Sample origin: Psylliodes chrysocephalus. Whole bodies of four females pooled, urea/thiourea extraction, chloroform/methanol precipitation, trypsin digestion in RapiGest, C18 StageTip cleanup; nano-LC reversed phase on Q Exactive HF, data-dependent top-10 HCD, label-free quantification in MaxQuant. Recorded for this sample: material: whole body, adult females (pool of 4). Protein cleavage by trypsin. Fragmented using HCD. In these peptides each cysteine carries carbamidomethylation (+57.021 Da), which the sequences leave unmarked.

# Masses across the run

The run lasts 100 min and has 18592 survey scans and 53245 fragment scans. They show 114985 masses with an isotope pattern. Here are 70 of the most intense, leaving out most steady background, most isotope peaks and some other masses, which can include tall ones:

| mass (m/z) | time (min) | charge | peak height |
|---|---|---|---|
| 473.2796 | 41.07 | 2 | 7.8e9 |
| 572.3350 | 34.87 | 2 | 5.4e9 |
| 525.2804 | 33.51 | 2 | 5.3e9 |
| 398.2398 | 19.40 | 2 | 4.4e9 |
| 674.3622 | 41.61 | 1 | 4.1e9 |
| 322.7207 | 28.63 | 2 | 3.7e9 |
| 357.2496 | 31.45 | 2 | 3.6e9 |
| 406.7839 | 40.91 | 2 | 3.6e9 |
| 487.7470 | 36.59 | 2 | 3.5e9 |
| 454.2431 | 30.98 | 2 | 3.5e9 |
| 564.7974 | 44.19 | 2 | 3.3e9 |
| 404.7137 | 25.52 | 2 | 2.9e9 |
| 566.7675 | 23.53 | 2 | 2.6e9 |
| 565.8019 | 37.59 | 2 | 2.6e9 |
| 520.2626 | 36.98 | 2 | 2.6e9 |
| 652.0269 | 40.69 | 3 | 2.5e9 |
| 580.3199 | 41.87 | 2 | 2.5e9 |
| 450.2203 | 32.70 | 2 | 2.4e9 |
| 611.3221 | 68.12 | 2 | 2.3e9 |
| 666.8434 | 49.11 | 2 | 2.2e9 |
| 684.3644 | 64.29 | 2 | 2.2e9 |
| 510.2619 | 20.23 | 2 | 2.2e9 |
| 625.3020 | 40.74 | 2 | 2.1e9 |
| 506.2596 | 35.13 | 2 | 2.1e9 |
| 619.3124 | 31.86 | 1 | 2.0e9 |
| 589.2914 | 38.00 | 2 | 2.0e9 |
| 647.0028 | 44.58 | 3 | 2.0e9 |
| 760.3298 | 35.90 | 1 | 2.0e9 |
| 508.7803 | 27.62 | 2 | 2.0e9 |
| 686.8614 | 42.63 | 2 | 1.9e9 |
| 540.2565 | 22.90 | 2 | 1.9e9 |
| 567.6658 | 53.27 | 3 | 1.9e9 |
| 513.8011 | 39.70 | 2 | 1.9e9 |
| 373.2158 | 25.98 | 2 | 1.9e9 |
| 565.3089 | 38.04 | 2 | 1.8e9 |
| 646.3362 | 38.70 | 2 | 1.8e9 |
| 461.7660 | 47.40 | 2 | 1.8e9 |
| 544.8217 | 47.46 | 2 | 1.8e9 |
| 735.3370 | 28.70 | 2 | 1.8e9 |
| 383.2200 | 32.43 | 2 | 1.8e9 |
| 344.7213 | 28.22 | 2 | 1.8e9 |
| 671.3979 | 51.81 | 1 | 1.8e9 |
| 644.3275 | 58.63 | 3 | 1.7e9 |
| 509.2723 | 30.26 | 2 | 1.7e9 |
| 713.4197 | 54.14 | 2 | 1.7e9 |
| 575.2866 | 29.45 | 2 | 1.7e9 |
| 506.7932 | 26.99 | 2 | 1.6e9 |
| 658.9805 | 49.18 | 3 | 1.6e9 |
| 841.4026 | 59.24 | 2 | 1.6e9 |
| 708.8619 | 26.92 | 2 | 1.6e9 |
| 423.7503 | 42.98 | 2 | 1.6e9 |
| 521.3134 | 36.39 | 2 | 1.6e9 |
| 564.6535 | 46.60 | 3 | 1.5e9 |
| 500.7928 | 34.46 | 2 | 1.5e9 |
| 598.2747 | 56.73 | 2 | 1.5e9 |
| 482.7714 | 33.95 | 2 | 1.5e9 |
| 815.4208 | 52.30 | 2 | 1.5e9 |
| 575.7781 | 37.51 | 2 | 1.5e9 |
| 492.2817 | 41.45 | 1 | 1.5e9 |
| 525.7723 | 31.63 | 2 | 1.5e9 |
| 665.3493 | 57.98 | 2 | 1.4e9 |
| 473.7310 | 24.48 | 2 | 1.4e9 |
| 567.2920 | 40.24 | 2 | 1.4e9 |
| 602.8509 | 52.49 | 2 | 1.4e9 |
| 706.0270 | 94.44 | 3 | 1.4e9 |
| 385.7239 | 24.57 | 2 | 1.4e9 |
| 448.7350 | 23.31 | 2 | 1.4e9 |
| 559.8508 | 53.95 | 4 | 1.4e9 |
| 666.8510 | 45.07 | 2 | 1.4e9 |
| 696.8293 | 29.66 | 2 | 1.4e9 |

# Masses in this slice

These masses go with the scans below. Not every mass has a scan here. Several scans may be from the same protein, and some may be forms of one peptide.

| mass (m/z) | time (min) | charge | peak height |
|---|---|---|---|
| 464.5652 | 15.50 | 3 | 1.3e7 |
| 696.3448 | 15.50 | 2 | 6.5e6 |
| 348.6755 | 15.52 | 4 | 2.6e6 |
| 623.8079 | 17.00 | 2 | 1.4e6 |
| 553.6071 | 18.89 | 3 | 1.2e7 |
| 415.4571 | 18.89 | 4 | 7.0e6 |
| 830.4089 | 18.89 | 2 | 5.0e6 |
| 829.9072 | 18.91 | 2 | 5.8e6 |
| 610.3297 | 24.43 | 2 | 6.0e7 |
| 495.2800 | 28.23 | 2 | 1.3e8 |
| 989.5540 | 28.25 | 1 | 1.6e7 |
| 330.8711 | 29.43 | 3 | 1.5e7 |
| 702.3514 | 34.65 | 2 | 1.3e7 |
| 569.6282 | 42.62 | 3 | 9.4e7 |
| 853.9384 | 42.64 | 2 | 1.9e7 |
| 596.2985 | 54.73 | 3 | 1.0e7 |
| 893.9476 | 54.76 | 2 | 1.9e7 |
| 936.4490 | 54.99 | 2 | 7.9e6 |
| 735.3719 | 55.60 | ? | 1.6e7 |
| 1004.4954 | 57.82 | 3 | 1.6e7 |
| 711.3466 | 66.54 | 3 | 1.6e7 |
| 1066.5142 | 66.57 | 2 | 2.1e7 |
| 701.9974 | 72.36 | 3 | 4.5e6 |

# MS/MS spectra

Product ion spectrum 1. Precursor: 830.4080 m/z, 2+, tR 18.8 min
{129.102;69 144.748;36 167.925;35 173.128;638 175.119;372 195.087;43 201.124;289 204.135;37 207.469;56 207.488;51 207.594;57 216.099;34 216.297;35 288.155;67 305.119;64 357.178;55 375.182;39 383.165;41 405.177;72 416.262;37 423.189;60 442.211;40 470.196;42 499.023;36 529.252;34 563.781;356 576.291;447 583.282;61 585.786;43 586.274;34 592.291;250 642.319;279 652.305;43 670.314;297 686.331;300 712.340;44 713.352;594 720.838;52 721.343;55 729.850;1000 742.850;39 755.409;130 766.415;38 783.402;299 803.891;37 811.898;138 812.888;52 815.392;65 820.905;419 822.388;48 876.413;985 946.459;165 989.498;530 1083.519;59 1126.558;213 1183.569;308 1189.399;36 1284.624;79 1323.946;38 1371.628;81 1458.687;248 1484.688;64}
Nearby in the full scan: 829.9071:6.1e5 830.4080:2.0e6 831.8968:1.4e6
Possible sequences:
1. SISSTGHLYHCQIR as its M+1 isotope: 0.99
Fragment annotation: y1 at 175.119 | y3 at 416.262 | y4 at 576.291 | y5 at 713.352 | y6 at 876.413 | y7 at 989.498 | y8 at 1126.558 | y8^2 at 563.781 | y9 at 1183.569 | y9^2 at 592.291 | y10 at 1284.624 | y11^2 at 686.331 | y12 at 1458.687 | y12^2 at 729.850 | b2 at 201.124 | b3 at 288.155 | b7 at 670.314 | b8 at 783.402 | b9 at 946.459 | b10 at 1083.519 | b13 at 1484.688 | b13^2 at 742.850 | y12-H2O^2 at 720.838 | b4-H2O at 357.178 | b7-H2O at 652.305 | a2 at 173.128 | a7 at 642.319 | parent-H2O^2 at 820.905 | internal GH at 195.087 | internal STGH at 383.165 | y12-H2O^2 isotope at 721.343

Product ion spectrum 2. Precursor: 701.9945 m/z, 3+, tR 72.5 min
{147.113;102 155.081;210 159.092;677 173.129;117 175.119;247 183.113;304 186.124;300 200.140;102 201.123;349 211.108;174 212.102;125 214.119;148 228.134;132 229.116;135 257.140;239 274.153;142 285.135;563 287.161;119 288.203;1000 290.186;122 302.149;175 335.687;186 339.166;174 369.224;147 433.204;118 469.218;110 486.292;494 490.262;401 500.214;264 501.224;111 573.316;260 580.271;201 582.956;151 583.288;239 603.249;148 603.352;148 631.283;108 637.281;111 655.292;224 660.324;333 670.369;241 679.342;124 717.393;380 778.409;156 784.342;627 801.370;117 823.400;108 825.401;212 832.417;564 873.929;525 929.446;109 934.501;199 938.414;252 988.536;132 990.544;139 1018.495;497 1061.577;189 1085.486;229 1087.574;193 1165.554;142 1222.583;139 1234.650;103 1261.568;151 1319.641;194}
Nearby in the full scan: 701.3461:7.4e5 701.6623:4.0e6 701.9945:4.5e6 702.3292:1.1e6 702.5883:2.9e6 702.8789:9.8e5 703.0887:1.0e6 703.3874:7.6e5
Possible sequences:
1. HFPSWEPGFWDNLSDIR as its M+1 isotope: 0.99
Fragment annotation: y1 at 175.119 | y2 at 288.203 | y4 at 490.262 | y5 at 603.352 | y6 at 717.393 | y7 at 832.417 | y8 at 1018.495 | y9 at 1165.554 | y9^2 at 583.288 | y10 at 1222.583 | y11 at 1319.641 | y11^2 at 660.324 | b2 at 285.135 | b4 at 469.218 | b5 at 655.292 | b6 at 784.342 | b8 at 938.414 | b9 at 1085.486 | b5-H2O at 637.281 | a2 at 257.140 | internal PG at 155.081 | internal LS-CO at 173.129 | internal LS-H2O at 183.113 | internal NL-CO at 200.140 | internal LS at 201.123 | internal NL at 228.134 | internal DI at 229.116 | internal PGF at 302.149 | internal PSWE at 500.214 | imm(W) at 159.092

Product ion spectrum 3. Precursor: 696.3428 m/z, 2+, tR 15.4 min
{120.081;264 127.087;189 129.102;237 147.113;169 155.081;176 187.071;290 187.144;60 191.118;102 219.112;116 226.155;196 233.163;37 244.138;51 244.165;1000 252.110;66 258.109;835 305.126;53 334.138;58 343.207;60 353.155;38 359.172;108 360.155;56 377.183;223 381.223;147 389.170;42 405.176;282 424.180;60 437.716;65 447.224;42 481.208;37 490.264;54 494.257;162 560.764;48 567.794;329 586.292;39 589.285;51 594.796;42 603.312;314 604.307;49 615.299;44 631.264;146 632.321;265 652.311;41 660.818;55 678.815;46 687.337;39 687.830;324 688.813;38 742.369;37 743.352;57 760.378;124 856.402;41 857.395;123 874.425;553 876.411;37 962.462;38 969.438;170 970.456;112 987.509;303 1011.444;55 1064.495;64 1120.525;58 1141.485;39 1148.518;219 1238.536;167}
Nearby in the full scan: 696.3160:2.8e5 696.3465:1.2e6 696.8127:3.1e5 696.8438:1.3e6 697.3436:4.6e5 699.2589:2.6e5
Possible sequences:
1. ADAFLNQHNHPK: 0.99
Fragment annotation: y1 at 147.113 | y2 at 244.165 | y3 at 381.223 | y5 at 632.321 | y6 at 760.378 | y7 at 874.425 | y7^2 at 437.716 | y8 at 987.509 | y8^2 at 494.257 | y9^2 at 567.794 | y10^2 at 603.312 | y11^2 at 660.818 | b2 at 187.071 | b3 at 258.109 | b4 at 405.176 | b10 at 1148.518 | y1-H2O at 129.102 | y2-H2O at 226.155 | y5-NH3 at 615.299 | y6-NH3 at 743.352 | y7-NH3 at 857.395 | y10-NH3^2 at 594.796 | y11-NH3^2 at 652.311 | a4 at 377.183 | a10 at 1120.525 | parent-H2O^2 at 687.337 | parent-NH3^2 at 687.830 | internal AF-CO at 191.118 | internal AF at 219.112 | internal HN at 252.110 | internal DAF at 334.138 | internal HNH at 389.170 | internal DAFL at 447.224 | imm(F) at 120.081

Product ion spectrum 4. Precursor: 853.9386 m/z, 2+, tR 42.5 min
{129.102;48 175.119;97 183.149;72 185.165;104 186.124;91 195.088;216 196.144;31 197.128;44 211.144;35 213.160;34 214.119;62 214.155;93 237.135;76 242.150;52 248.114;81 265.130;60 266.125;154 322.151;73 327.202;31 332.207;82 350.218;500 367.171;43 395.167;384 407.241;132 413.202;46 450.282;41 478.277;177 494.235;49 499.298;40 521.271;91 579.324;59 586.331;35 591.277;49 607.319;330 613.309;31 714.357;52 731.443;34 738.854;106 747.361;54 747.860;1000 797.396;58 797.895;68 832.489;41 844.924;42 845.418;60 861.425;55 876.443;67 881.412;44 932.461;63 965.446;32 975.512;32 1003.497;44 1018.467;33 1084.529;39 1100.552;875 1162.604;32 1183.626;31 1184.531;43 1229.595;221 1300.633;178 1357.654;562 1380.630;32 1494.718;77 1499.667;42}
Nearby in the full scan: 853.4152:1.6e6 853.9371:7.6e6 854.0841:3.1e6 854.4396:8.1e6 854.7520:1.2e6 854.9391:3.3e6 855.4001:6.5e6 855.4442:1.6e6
Possible sequences:
1. IVHGAEPAAFTQYFR: 0.99
Fragment annotation: y1 at 175.119 | y4 at 613.309 | y5 at 714.357 | y6 at 861.425 | y7 at 932.461 | y8 at 1003.497 | y9 at 1100.552 | y10 at 1229.595 | y11 at 1300.633 | y12 at 1357.654 | y13 at 1494.718 | y13^2 at 747.860 | y14^2 at 797.396 | b2 at 213.160 | b3 at 350.218 | b4 at 407.241 | b5 at 478.277 | b6 at 607.319 | y13-H2O^2 at 738.854 | b3-H2O at 332.207 | b10-H2O at 975.512 | a2 at 185.165 | a5 at 450.282 | a6 at 579.324 | parent-H2O^2 at 844.924 | parent-NH3^2 at 845.418 | internal HG at 195.088 | internal VH at 237.135 | internal HGA at 266.125 | internal HGAE at 395.167 | y14^2 isotope at 797.895

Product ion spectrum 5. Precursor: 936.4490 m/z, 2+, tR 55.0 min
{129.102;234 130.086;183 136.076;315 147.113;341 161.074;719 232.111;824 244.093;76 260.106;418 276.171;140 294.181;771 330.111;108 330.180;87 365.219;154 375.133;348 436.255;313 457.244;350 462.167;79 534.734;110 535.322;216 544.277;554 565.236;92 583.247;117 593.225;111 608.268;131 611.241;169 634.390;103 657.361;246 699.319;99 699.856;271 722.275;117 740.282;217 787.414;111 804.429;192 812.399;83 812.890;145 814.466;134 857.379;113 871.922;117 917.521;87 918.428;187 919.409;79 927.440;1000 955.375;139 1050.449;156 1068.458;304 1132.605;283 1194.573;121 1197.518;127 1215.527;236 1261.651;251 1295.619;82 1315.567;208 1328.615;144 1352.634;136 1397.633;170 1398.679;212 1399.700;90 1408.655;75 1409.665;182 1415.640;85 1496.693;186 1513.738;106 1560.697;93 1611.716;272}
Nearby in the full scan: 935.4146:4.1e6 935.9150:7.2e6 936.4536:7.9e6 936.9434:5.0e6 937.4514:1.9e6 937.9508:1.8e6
Possible sequences:
1. ETQDHESQLFLSYFK: 0.99
Fragment annotation: y1 at 147.113 | y2 at 294.181 | y3 at 457.244 | y4 at 544.277 | y5 at 657.361 | y6 at 804.429 | y7 at 917.521 | y9 at 1132.605 | y10 at 1261.651 | y11^2 at 699.856 | y12 at 1513.738 | y14^2 at 871.922 | b5 at 611.241 | b6 at 740.282 | b8 at 955.375 | b9 at 1068.458 | b9^2 at 534.734 | b10 at 1215.527 | b10^2 at 608.268 | b11 at 1328.615 | b12 at 1415.640 | y1-H2O at 129.102 | y1-NH3 at 130.086 | y2-H2O at 276.171 | y12-NH3 at 1496.693 | y13-H2O^2 at 812.399 | y13-NH3^2 at 812.890 | b5-H2O at 593.225 | b6-H2O at 722.275 | b9-H2O at 1050.449 | b10-H2O at 1197.518 | b12-H2O at 1397.633 | b12-H2O^2 at 699.319 | b13-H2O at 1560.697 | a5 at 583.247 | parent-H2O^2 at 927.440 | internal QD at 244.093 | imm(Y) at 136.076

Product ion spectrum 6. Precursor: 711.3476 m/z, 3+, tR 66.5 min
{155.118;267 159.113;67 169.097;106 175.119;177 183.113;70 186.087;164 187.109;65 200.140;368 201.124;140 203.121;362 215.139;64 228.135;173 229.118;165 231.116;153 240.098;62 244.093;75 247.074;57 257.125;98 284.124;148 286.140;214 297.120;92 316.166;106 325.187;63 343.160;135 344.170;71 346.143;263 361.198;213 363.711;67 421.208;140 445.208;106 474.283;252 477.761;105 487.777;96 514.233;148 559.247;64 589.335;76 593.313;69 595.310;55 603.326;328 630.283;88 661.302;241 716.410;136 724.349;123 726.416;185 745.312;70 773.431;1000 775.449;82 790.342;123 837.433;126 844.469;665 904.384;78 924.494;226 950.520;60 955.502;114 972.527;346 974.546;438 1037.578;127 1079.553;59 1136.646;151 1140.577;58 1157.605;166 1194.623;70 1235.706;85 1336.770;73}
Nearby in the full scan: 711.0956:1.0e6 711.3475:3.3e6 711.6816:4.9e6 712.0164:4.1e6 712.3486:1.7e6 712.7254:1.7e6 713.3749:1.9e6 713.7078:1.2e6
Possible sequences:
1. VMDPAFENAGQQAGLEIWR: 0.99
Fragment annotation: y1 at 175.119 | y2 at 361.198 | y3 at 474.283 | y4 at 603.326 | y5 at 716.410 | y6 at 773.431 | y7 at 844.469 | y8 at 972.527 | y10 at 1157.605 | b2 at 231.116 | b3 at 346.143 | b5 at 514.233 | b6 at 661.302 | b7 at 790.342 | b8 at 904.384 | y2-NH3 at 344.170 | y8-NH3 at 955.502 | y8-H2O^2 at 477.761 | y10-NH3 at 1140.577 | a2 at 203.121 | internal PA at 169.097 | internal NA at 186.087 | internal EN at 244.093 | internal MD at 247.074 | internal QQ at 257.125 | internal DPA at 284.124 | internal PAF at 316.166 | internal PAFE at 445.208 | internal PAFEN at 559.247

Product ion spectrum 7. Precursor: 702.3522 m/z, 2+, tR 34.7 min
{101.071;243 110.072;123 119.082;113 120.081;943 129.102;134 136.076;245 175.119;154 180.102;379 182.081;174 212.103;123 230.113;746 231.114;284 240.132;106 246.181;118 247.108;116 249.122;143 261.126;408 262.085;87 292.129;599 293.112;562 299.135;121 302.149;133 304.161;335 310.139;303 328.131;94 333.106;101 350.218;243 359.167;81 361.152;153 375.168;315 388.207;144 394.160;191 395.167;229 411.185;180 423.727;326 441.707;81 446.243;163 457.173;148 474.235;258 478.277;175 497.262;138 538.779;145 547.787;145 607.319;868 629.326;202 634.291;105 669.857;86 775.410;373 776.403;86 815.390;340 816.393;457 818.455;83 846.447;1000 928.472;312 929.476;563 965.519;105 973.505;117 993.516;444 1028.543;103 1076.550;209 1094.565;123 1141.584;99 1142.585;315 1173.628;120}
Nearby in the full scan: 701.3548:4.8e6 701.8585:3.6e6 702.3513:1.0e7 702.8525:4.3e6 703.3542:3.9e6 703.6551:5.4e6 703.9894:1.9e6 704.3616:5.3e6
Compared with scan 4, the neutral mass is about 303.17 Da lighter. The peaks in common include that scan's b3, b5 and b6. Shifted by that mass: that scan's y4 to 310.139 (y2 here), y5 to 411.185 (y3 here).
Possible sequences:
1. IVHGAEPAAFTQY: 0.99
Fragment annotation: y1 at 182.081 | y2 at 310.139 | y3 at 411.185 | b3 at 350.218 | b5 at 478.277 | b6 at 607.319 | b6^2 at 304.161 | b8 at 775.410 | b8^2 at 388.207 | b9 at 846.447 | b9^2 at 423.727 | b10 at 993.516 | b10^2 at 497.262 | b11 at 1094.565 | b11^2 at 547.787 | y2-H2O at 292.129 | y2-NH3 at 293.112 | y3-NH3 at 394.160 | b11-H2O at 1076.550 | b11-H2O^2 at 538.779 | a9 at 818.455 | a10 at 965.519 | internal TQ-H2O at 212.103 | internal TQ at 230.113 | internal FT-H2O at 231.114 | internal PAA at 240.132 | internal FT at 249.122 | internal HGAE at 395.167 | imm(Q) at 101.071 | imm(H) at 110.072 | imm(F) at 120.081 | imm(Y) at 136.076

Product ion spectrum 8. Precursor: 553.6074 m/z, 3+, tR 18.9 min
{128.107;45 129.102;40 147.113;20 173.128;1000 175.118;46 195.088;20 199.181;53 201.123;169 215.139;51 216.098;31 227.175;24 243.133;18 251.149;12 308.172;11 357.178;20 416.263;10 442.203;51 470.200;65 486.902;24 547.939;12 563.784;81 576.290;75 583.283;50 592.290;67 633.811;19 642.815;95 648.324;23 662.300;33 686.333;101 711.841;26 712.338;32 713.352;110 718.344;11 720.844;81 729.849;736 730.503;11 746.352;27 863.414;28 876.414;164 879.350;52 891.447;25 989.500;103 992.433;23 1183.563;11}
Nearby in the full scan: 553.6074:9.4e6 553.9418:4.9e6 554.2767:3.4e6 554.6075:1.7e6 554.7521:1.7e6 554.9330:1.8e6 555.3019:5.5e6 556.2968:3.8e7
Possible sequences:
1. SISSTGHLYHCQIR: 0.99
Fragment annotation: y1 at 175.118 | y3 at 416.263 | y4 at 576.290 | y5 at 713.352 | y5^2 at 357.178 | y6 at 876.414 | y7 at 989.500 | y8^2 at 563.784 | y9 at 1183.563 | y9^2 at 592.290 | y10^2 at 642.815 | y11^2 at 686.333 | y12^2 at 729.849 | y12^3 at 486.902 | b2 at 201.123 | y10-H2O^2 at 633.811 | y12-H2O^2 at 720.844 | a2 at 173.128 | parent-NH3^3 at 547.939 | internal GH at 195.088 | internal HL at 251.149 | internal GHL at 308.172

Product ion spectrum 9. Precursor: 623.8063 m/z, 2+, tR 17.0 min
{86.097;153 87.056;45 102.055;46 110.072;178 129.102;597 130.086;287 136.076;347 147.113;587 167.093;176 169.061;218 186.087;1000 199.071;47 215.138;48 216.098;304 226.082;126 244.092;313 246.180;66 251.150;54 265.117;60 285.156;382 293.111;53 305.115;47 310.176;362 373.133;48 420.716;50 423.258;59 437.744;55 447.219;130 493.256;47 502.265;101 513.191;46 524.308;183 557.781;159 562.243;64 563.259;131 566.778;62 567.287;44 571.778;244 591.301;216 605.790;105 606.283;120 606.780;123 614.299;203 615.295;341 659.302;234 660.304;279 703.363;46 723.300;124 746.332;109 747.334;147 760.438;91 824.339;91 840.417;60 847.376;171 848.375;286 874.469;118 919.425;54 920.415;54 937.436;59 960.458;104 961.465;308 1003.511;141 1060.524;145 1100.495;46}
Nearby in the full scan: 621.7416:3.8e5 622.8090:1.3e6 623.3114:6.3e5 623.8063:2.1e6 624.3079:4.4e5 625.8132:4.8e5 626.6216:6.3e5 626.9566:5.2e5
Possible sequences:
1. NEENHVTLYK: 0.99
Fragment annotation: y1 at 147.113 | y2 at 310.176 | y3 at 423.258 | y4 at 524.308 | y6 at 760.438 | y7 at 874.469 | y7^2 at 437.744 | y8 at 1003.511 | y8^2 at 502.265 | y9^2 at 566.778 | b2 at 244.092 | b3 at 373.133 | b6 at 723.300 | b7 at 824.339 | b8 at 937.436 | b9 at 1100.495 | y1-H2O at 129.102 | y1-NH3 at 130.086 | y8-H2O^2 at 493.256 | y9-H2O^2 at 557.781 | b2-H2O at 226.082 | b8-H2O at 919.425 | b8-NH3 at 920.415 | a1 at 87.056 | a2 at 216.098 | parent-NH3^2 at 615.295 | internal TL at 215.138 | imm(L/I) at 86.097 | imm(E) at 102.055 | imm(H) at 110.072 | imm(Y) at 136.076

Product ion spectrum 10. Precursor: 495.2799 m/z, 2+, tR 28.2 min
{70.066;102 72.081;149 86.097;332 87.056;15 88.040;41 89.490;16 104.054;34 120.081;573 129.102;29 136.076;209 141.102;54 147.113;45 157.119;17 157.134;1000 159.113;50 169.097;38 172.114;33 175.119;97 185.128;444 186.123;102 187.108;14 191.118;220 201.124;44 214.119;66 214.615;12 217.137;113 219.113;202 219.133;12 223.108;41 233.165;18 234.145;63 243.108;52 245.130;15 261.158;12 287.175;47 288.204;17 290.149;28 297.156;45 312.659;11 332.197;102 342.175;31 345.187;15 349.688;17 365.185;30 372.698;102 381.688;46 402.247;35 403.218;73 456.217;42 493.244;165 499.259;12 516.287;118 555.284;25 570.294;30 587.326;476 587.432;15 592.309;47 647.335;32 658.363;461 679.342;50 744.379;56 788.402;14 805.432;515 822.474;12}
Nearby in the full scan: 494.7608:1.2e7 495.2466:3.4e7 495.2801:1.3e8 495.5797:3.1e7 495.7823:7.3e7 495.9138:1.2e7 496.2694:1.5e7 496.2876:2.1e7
Possible sequences:
1. AIFAANNIR: 0.99
Fragment annotation: y1 at 175.119 | y2 at 288.204 | y3 at 402.247 | y4 at 516.287 | y5 at 587.326 | y6 at 658.363 | y7 at 805.432 | y7^2 at 403.218 | b2 at 185.128 | b3 at 332.197 | y4-NH3 at 499.259 | y7-NH3 at 788.402 | a2 at 157.134 | internal FA-CO at 191.118 | internal FA at 219.113 | internal IF-CO at 233.165 | internal IF at 261.158 | internal FAA at 290.149 | internal NNI at 342.175 | imm(L/I) at 86.097 | imm(N) at 87.056 | imm(F) at 120.081
Probable second peptide in the scan: NVNQVSYSVGAMSK/3 at m/z 495.25, with y1 at 147.113 | b2 at 214.119 | y2 at 234.145 | y3 at 365.185 | b4 at 456.217 | y5 at 493.244 | y6 at 592.309 | y7 at 679.342

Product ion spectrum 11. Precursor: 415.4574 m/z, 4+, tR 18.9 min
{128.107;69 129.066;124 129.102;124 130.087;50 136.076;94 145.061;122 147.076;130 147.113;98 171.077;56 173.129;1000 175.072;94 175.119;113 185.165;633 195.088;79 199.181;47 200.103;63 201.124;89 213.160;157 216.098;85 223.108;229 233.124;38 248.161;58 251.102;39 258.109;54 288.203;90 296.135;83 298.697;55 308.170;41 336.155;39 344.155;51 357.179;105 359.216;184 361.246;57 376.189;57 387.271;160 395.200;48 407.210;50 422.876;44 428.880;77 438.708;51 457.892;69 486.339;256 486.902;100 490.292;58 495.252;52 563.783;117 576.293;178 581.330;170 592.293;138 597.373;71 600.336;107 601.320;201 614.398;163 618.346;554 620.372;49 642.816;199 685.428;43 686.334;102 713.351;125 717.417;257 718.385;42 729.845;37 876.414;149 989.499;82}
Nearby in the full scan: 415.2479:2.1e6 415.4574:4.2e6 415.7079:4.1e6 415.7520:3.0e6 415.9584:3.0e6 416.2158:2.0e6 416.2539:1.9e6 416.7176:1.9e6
The same neutral mass as scan 8, in a different charge state and at about the same time. Shared peaks include that scan's y6, y7, y8^2, y9^2, y10^2, y11^2, y12^2 and y12^3.
Possible sequences:
1. SISSTGHLYHCQIR: 0.99
Fragment annotation: y1 at 175.119 | y2 at 288.203 | y4 at 576.293 | y5 at 713.351 | y5^2 at 357.179 | y6 at 876.414 | y6^2 at 438.708 | y7 at 989.499 | y7^2 at 495.252 | y8^2 at 563.783 | y8^3 at 376.189 | y9^2 at 592.293 | y9^3 at 395.200 | y10^2 at 642.816 | y10^3 at 428.880 | y11^2 at 686.334 | y11^3 at 457.892 | y12^2 at 729.845 | y12^3 at 486.902 | b2 at 201.124 | a2 at 173.129 | internal TGH at 296.135 | internal GHL at 308.170 | imm(Y) at 136.076

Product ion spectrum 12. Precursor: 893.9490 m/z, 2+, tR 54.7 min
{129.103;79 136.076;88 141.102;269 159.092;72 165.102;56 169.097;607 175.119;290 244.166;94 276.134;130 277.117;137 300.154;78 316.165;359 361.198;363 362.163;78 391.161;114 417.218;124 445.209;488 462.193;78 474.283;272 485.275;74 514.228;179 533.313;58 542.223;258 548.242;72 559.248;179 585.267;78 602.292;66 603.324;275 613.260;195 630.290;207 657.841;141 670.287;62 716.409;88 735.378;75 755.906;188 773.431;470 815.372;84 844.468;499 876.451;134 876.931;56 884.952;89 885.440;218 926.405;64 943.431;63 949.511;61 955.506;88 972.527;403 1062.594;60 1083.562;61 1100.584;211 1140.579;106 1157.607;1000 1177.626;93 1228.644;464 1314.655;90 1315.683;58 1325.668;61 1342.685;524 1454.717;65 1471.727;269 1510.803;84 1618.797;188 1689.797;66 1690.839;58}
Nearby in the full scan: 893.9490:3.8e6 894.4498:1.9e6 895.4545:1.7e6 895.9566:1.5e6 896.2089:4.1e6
Against scan 6, the neutral mass is about 345.14 Da lighter. Shared peaks include scan 6's y2, y3, y4, y5, y6, y7, y8 and y10. Moved by the same mass: that scan's b5 to 169.097 (b2 here), b6 to 316.165 (b3 here), b7 to 445.209 (b4 here), b8 to 559.248 (b5 here).
Possible sequences:
1. PAFENAGQQAGLEIWR: 0.99
Fragment annotation: y1 at 175.119 | y2 at 361.198 | y3 at 474.283 | y4 at 603.324 | y5 at 716.409 | y6 at 773.431 | y7 at 844.468 | y8 at 972.527 | y9 at 1100.584 | y10 at 1157.607 | y11 at 1228.644 | y12 at 1342.685 | y13 at 1471.727 | y14 at 1618.797 | b2 at 169.097 | b3 at 316.165 | b4 at 445.209 | b5 at 559.248 | b6 at 630.290 | b8 at 815.372 | b9 at 943.431 | y8-NH3 at 955.506 | y9-NH3 at 1083.562 | y10-NH3 at 1140.579 | y12-NH3 at 1325.668 | b5-NH3 at 542.223 | b6-NH3 at 613.260 | b7-NH3 at 670.287 | b9-NH3 at 926.405 | a2 at 141.102 | a6 at 602.292 | parent-NH3^2 at 885.440 | internal FE at 277.117 | internal GLE at 300.154 | internal FEN at 391.161 | imm(W) at 159.092

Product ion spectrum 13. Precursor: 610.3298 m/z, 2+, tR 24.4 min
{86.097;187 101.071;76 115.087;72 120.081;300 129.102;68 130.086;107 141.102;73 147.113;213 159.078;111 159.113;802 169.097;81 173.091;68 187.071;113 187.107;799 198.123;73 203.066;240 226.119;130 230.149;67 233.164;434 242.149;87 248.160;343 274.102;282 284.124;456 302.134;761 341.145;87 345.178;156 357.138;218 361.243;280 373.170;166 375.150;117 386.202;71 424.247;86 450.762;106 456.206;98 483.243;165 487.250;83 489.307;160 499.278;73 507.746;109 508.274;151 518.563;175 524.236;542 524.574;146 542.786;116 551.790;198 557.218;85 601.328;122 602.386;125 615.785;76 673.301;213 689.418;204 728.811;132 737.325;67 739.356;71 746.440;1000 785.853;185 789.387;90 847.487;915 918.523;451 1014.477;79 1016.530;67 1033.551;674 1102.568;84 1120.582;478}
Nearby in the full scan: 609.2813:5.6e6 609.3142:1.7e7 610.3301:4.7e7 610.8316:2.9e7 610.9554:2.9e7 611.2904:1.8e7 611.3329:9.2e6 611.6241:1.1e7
Possible sequences:
1. VSDATGSLQITK: 0.99
Fragment annotation: y1 at 147.113 | y2 at 248.160 | y3 at 361.243 | y4 at 489.307 | y5 at 602.386 | y6 at 689.418 | y7 at 746.440 | y8 at 847.487 | y8^2 at 424.247 | y9 at 918.523 | y10 at 1033.551 | y11 at 1120.582 | b2 at 187.107 | b3 at 302.134 | b4 at 373.170 | y1-H2O at 129.102 | y1-NH3 at 130.086 | y2-H2O at 230.149 | y9-H2O^2 at 450.762 | y10-NH3 at 1016.530 | y10-H2O^2 at 508.274 | y11-H2O at 1102.568 | y11-H2O^2 at 551.790 | b2-H2O at 169.097 | b3-H2O at 284.124 | b5-H2O at 456.206 | a2 at 159.113 | a4 at 345.178 | parent-H2O^2 at 601.328 | internal TG at 159.078 | internal AT at 173.091 | internal DA at 187.071 | internal SD at 203.066 | internal LQ at 242.149 | internal SDA at 274.102 | internal SDAT at 375.150 | internal GSLQ at 386.202 | imm(L/I) at 86.097 | imm(Q) at 101.071

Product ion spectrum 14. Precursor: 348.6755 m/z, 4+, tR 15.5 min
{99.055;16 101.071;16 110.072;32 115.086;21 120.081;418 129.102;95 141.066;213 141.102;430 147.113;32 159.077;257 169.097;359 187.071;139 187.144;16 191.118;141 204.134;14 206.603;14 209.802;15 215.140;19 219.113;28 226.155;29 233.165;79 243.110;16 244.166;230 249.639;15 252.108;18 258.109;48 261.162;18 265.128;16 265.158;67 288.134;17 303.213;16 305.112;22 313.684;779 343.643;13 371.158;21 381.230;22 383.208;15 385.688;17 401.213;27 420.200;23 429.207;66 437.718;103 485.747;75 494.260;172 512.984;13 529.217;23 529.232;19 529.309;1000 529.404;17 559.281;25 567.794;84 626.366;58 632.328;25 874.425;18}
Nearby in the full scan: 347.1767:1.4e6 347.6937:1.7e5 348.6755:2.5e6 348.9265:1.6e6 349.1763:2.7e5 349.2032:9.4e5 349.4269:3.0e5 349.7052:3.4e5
Same neutral mass as scan 3, at another charge and at about the same time. Shared peaks include that scan's y1, y2, y3, y5, y7, y7^2, y8^2 and y9^2.
Possible sequences:
1. ADAFLNQHNHPK: 0.99
Fragment annotation: y1 at 147.113 | y2 at 244.166 | y3 at 381.230 | y3^2 at 191.118 | y5 at 632.328 | y7 at 874.425 | y7^2 at 437.718 | y8^2 at 494.260 | y9^2 at 567.794 | b2 at 187.071 | b3 at 258.109 | y1-H2O at 129.102 | y2-H2O at 226.155 | y7-NH3^2 at 429.207 | y8-NH3^2 at 485.747 | y9-NH3^2 at 559.281 | a2 at 159.077 | imm(Q) at 101.071 | imm(H) at 110.072 | imm(F) at 120.081

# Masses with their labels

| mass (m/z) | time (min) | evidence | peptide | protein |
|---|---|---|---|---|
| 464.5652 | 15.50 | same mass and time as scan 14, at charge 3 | ADAFLNQHNHPK | Gelsolin-like domain-containing protein (A0A9P0G7W8) |
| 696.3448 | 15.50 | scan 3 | ADAFLNQHNHPK | Gelsolin-like domain-containing protein (A0A9P0G7W8) |
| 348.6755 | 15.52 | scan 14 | ADAFLNQHNHPK | Gelsolin-like domain-containing protein (A0A9P0G7W8) |
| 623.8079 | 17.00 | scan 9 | NEENHVTLYK | Gelsolin-like domain-containing protein (A0A9P0G7W8) |
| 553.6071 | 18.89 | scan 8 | SISSTGHLYHCQIR | Gelsolin-like domain-containing protein (A0A9P0G7W8) |
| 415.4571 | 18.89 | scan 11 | SISSTGHLYHCQIR | Gelsolin-like domain-containing protein (A0A9P0G7W8) |
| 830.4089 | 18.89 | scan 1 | SISSTGHLYHCQIR as its M+1 isotope | Gelsolin-like domain-containing protein (A0A9P0G7W8) |
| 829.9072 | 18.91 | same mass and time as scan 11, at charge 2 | SISSTGHLYHCQIR | Gelsolin-like domain-containing protein (A0A9P0G7W8) |
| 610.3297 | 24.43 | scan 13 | VSDATGSLQITK | Gelsolin-like domain-containing protein (A0A9P0G7W8) |
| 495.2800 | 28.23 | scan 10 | AIFAANNIR | Gelsolin-like domain-containing protein (A0A9P0G7W8) |
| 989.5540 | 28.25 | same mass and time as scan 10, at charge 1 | AIFAANNIR | Gelsolin-like domain-containing protein (A0A9P0G7W8) |
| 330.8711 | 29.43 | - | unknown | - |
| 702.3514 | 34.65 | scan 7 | IVHGAEPAAFTQY | Gelsolin-like domain-containing protein (A0A9P0G7W8) |
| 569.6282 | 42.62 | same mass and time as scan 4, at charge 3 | IVHGAEPAAFTQYFR | Gelsolin-like domain-containing protein (A0A9P0G7W8) |
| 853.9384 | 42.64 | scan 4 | IVHGAEPAAFTQYFR | Gelsolin-like domain-containing protein (A0A9P0G7W8) |
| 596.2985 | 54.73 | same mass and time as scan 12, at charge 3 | PAFENAGQQAGLEIWR | Gelsolin-like domain-containing protein (A0A9P0G7W8) |
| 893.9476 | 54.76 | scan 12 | PAFENAGQQAGLEIWR | Gelsolin-like domain-containing protein (A0A9P0G7W8) |
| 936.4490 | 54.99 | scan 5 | ETQDHESQLFLSYFK | Gelsolin-like domain-containing protein (A0A9P0G7W8) |
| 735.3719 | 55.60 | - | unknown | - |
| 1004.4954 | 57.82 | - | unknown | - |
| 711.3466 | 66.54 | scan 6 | VMDPAFENAGQQAGLEIWR | Gelsolin-like domain-containing protein (A0A9P0G7W8) |
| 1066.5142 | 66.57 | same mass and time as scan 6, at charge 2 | VMDPAFENAGQQAGLEIWR | Gelsolin-like domain-containing protein (A0A9P0G7W8) |
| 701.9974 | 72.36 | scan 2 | HFPSWEPGFWDNLSDIR as its M+1 isotope | Gelsolin-like domain-containing protein (A0A9P0G7W8) |

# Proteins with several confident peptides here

- Scans 1, 2, 3, 4, 5, 6, 7, 8, 9, 10, 11, 12, 13 and 14: 11 peptides of Gelsolin-like domain-containing protein (PSYICH_LOCUS4368, A0A9P0G7W8). These scans cover residues 60-78, 154-168, 246-254, 306-327, 373-384, 391-405, 420-433 and 515-531 of its 539 residues.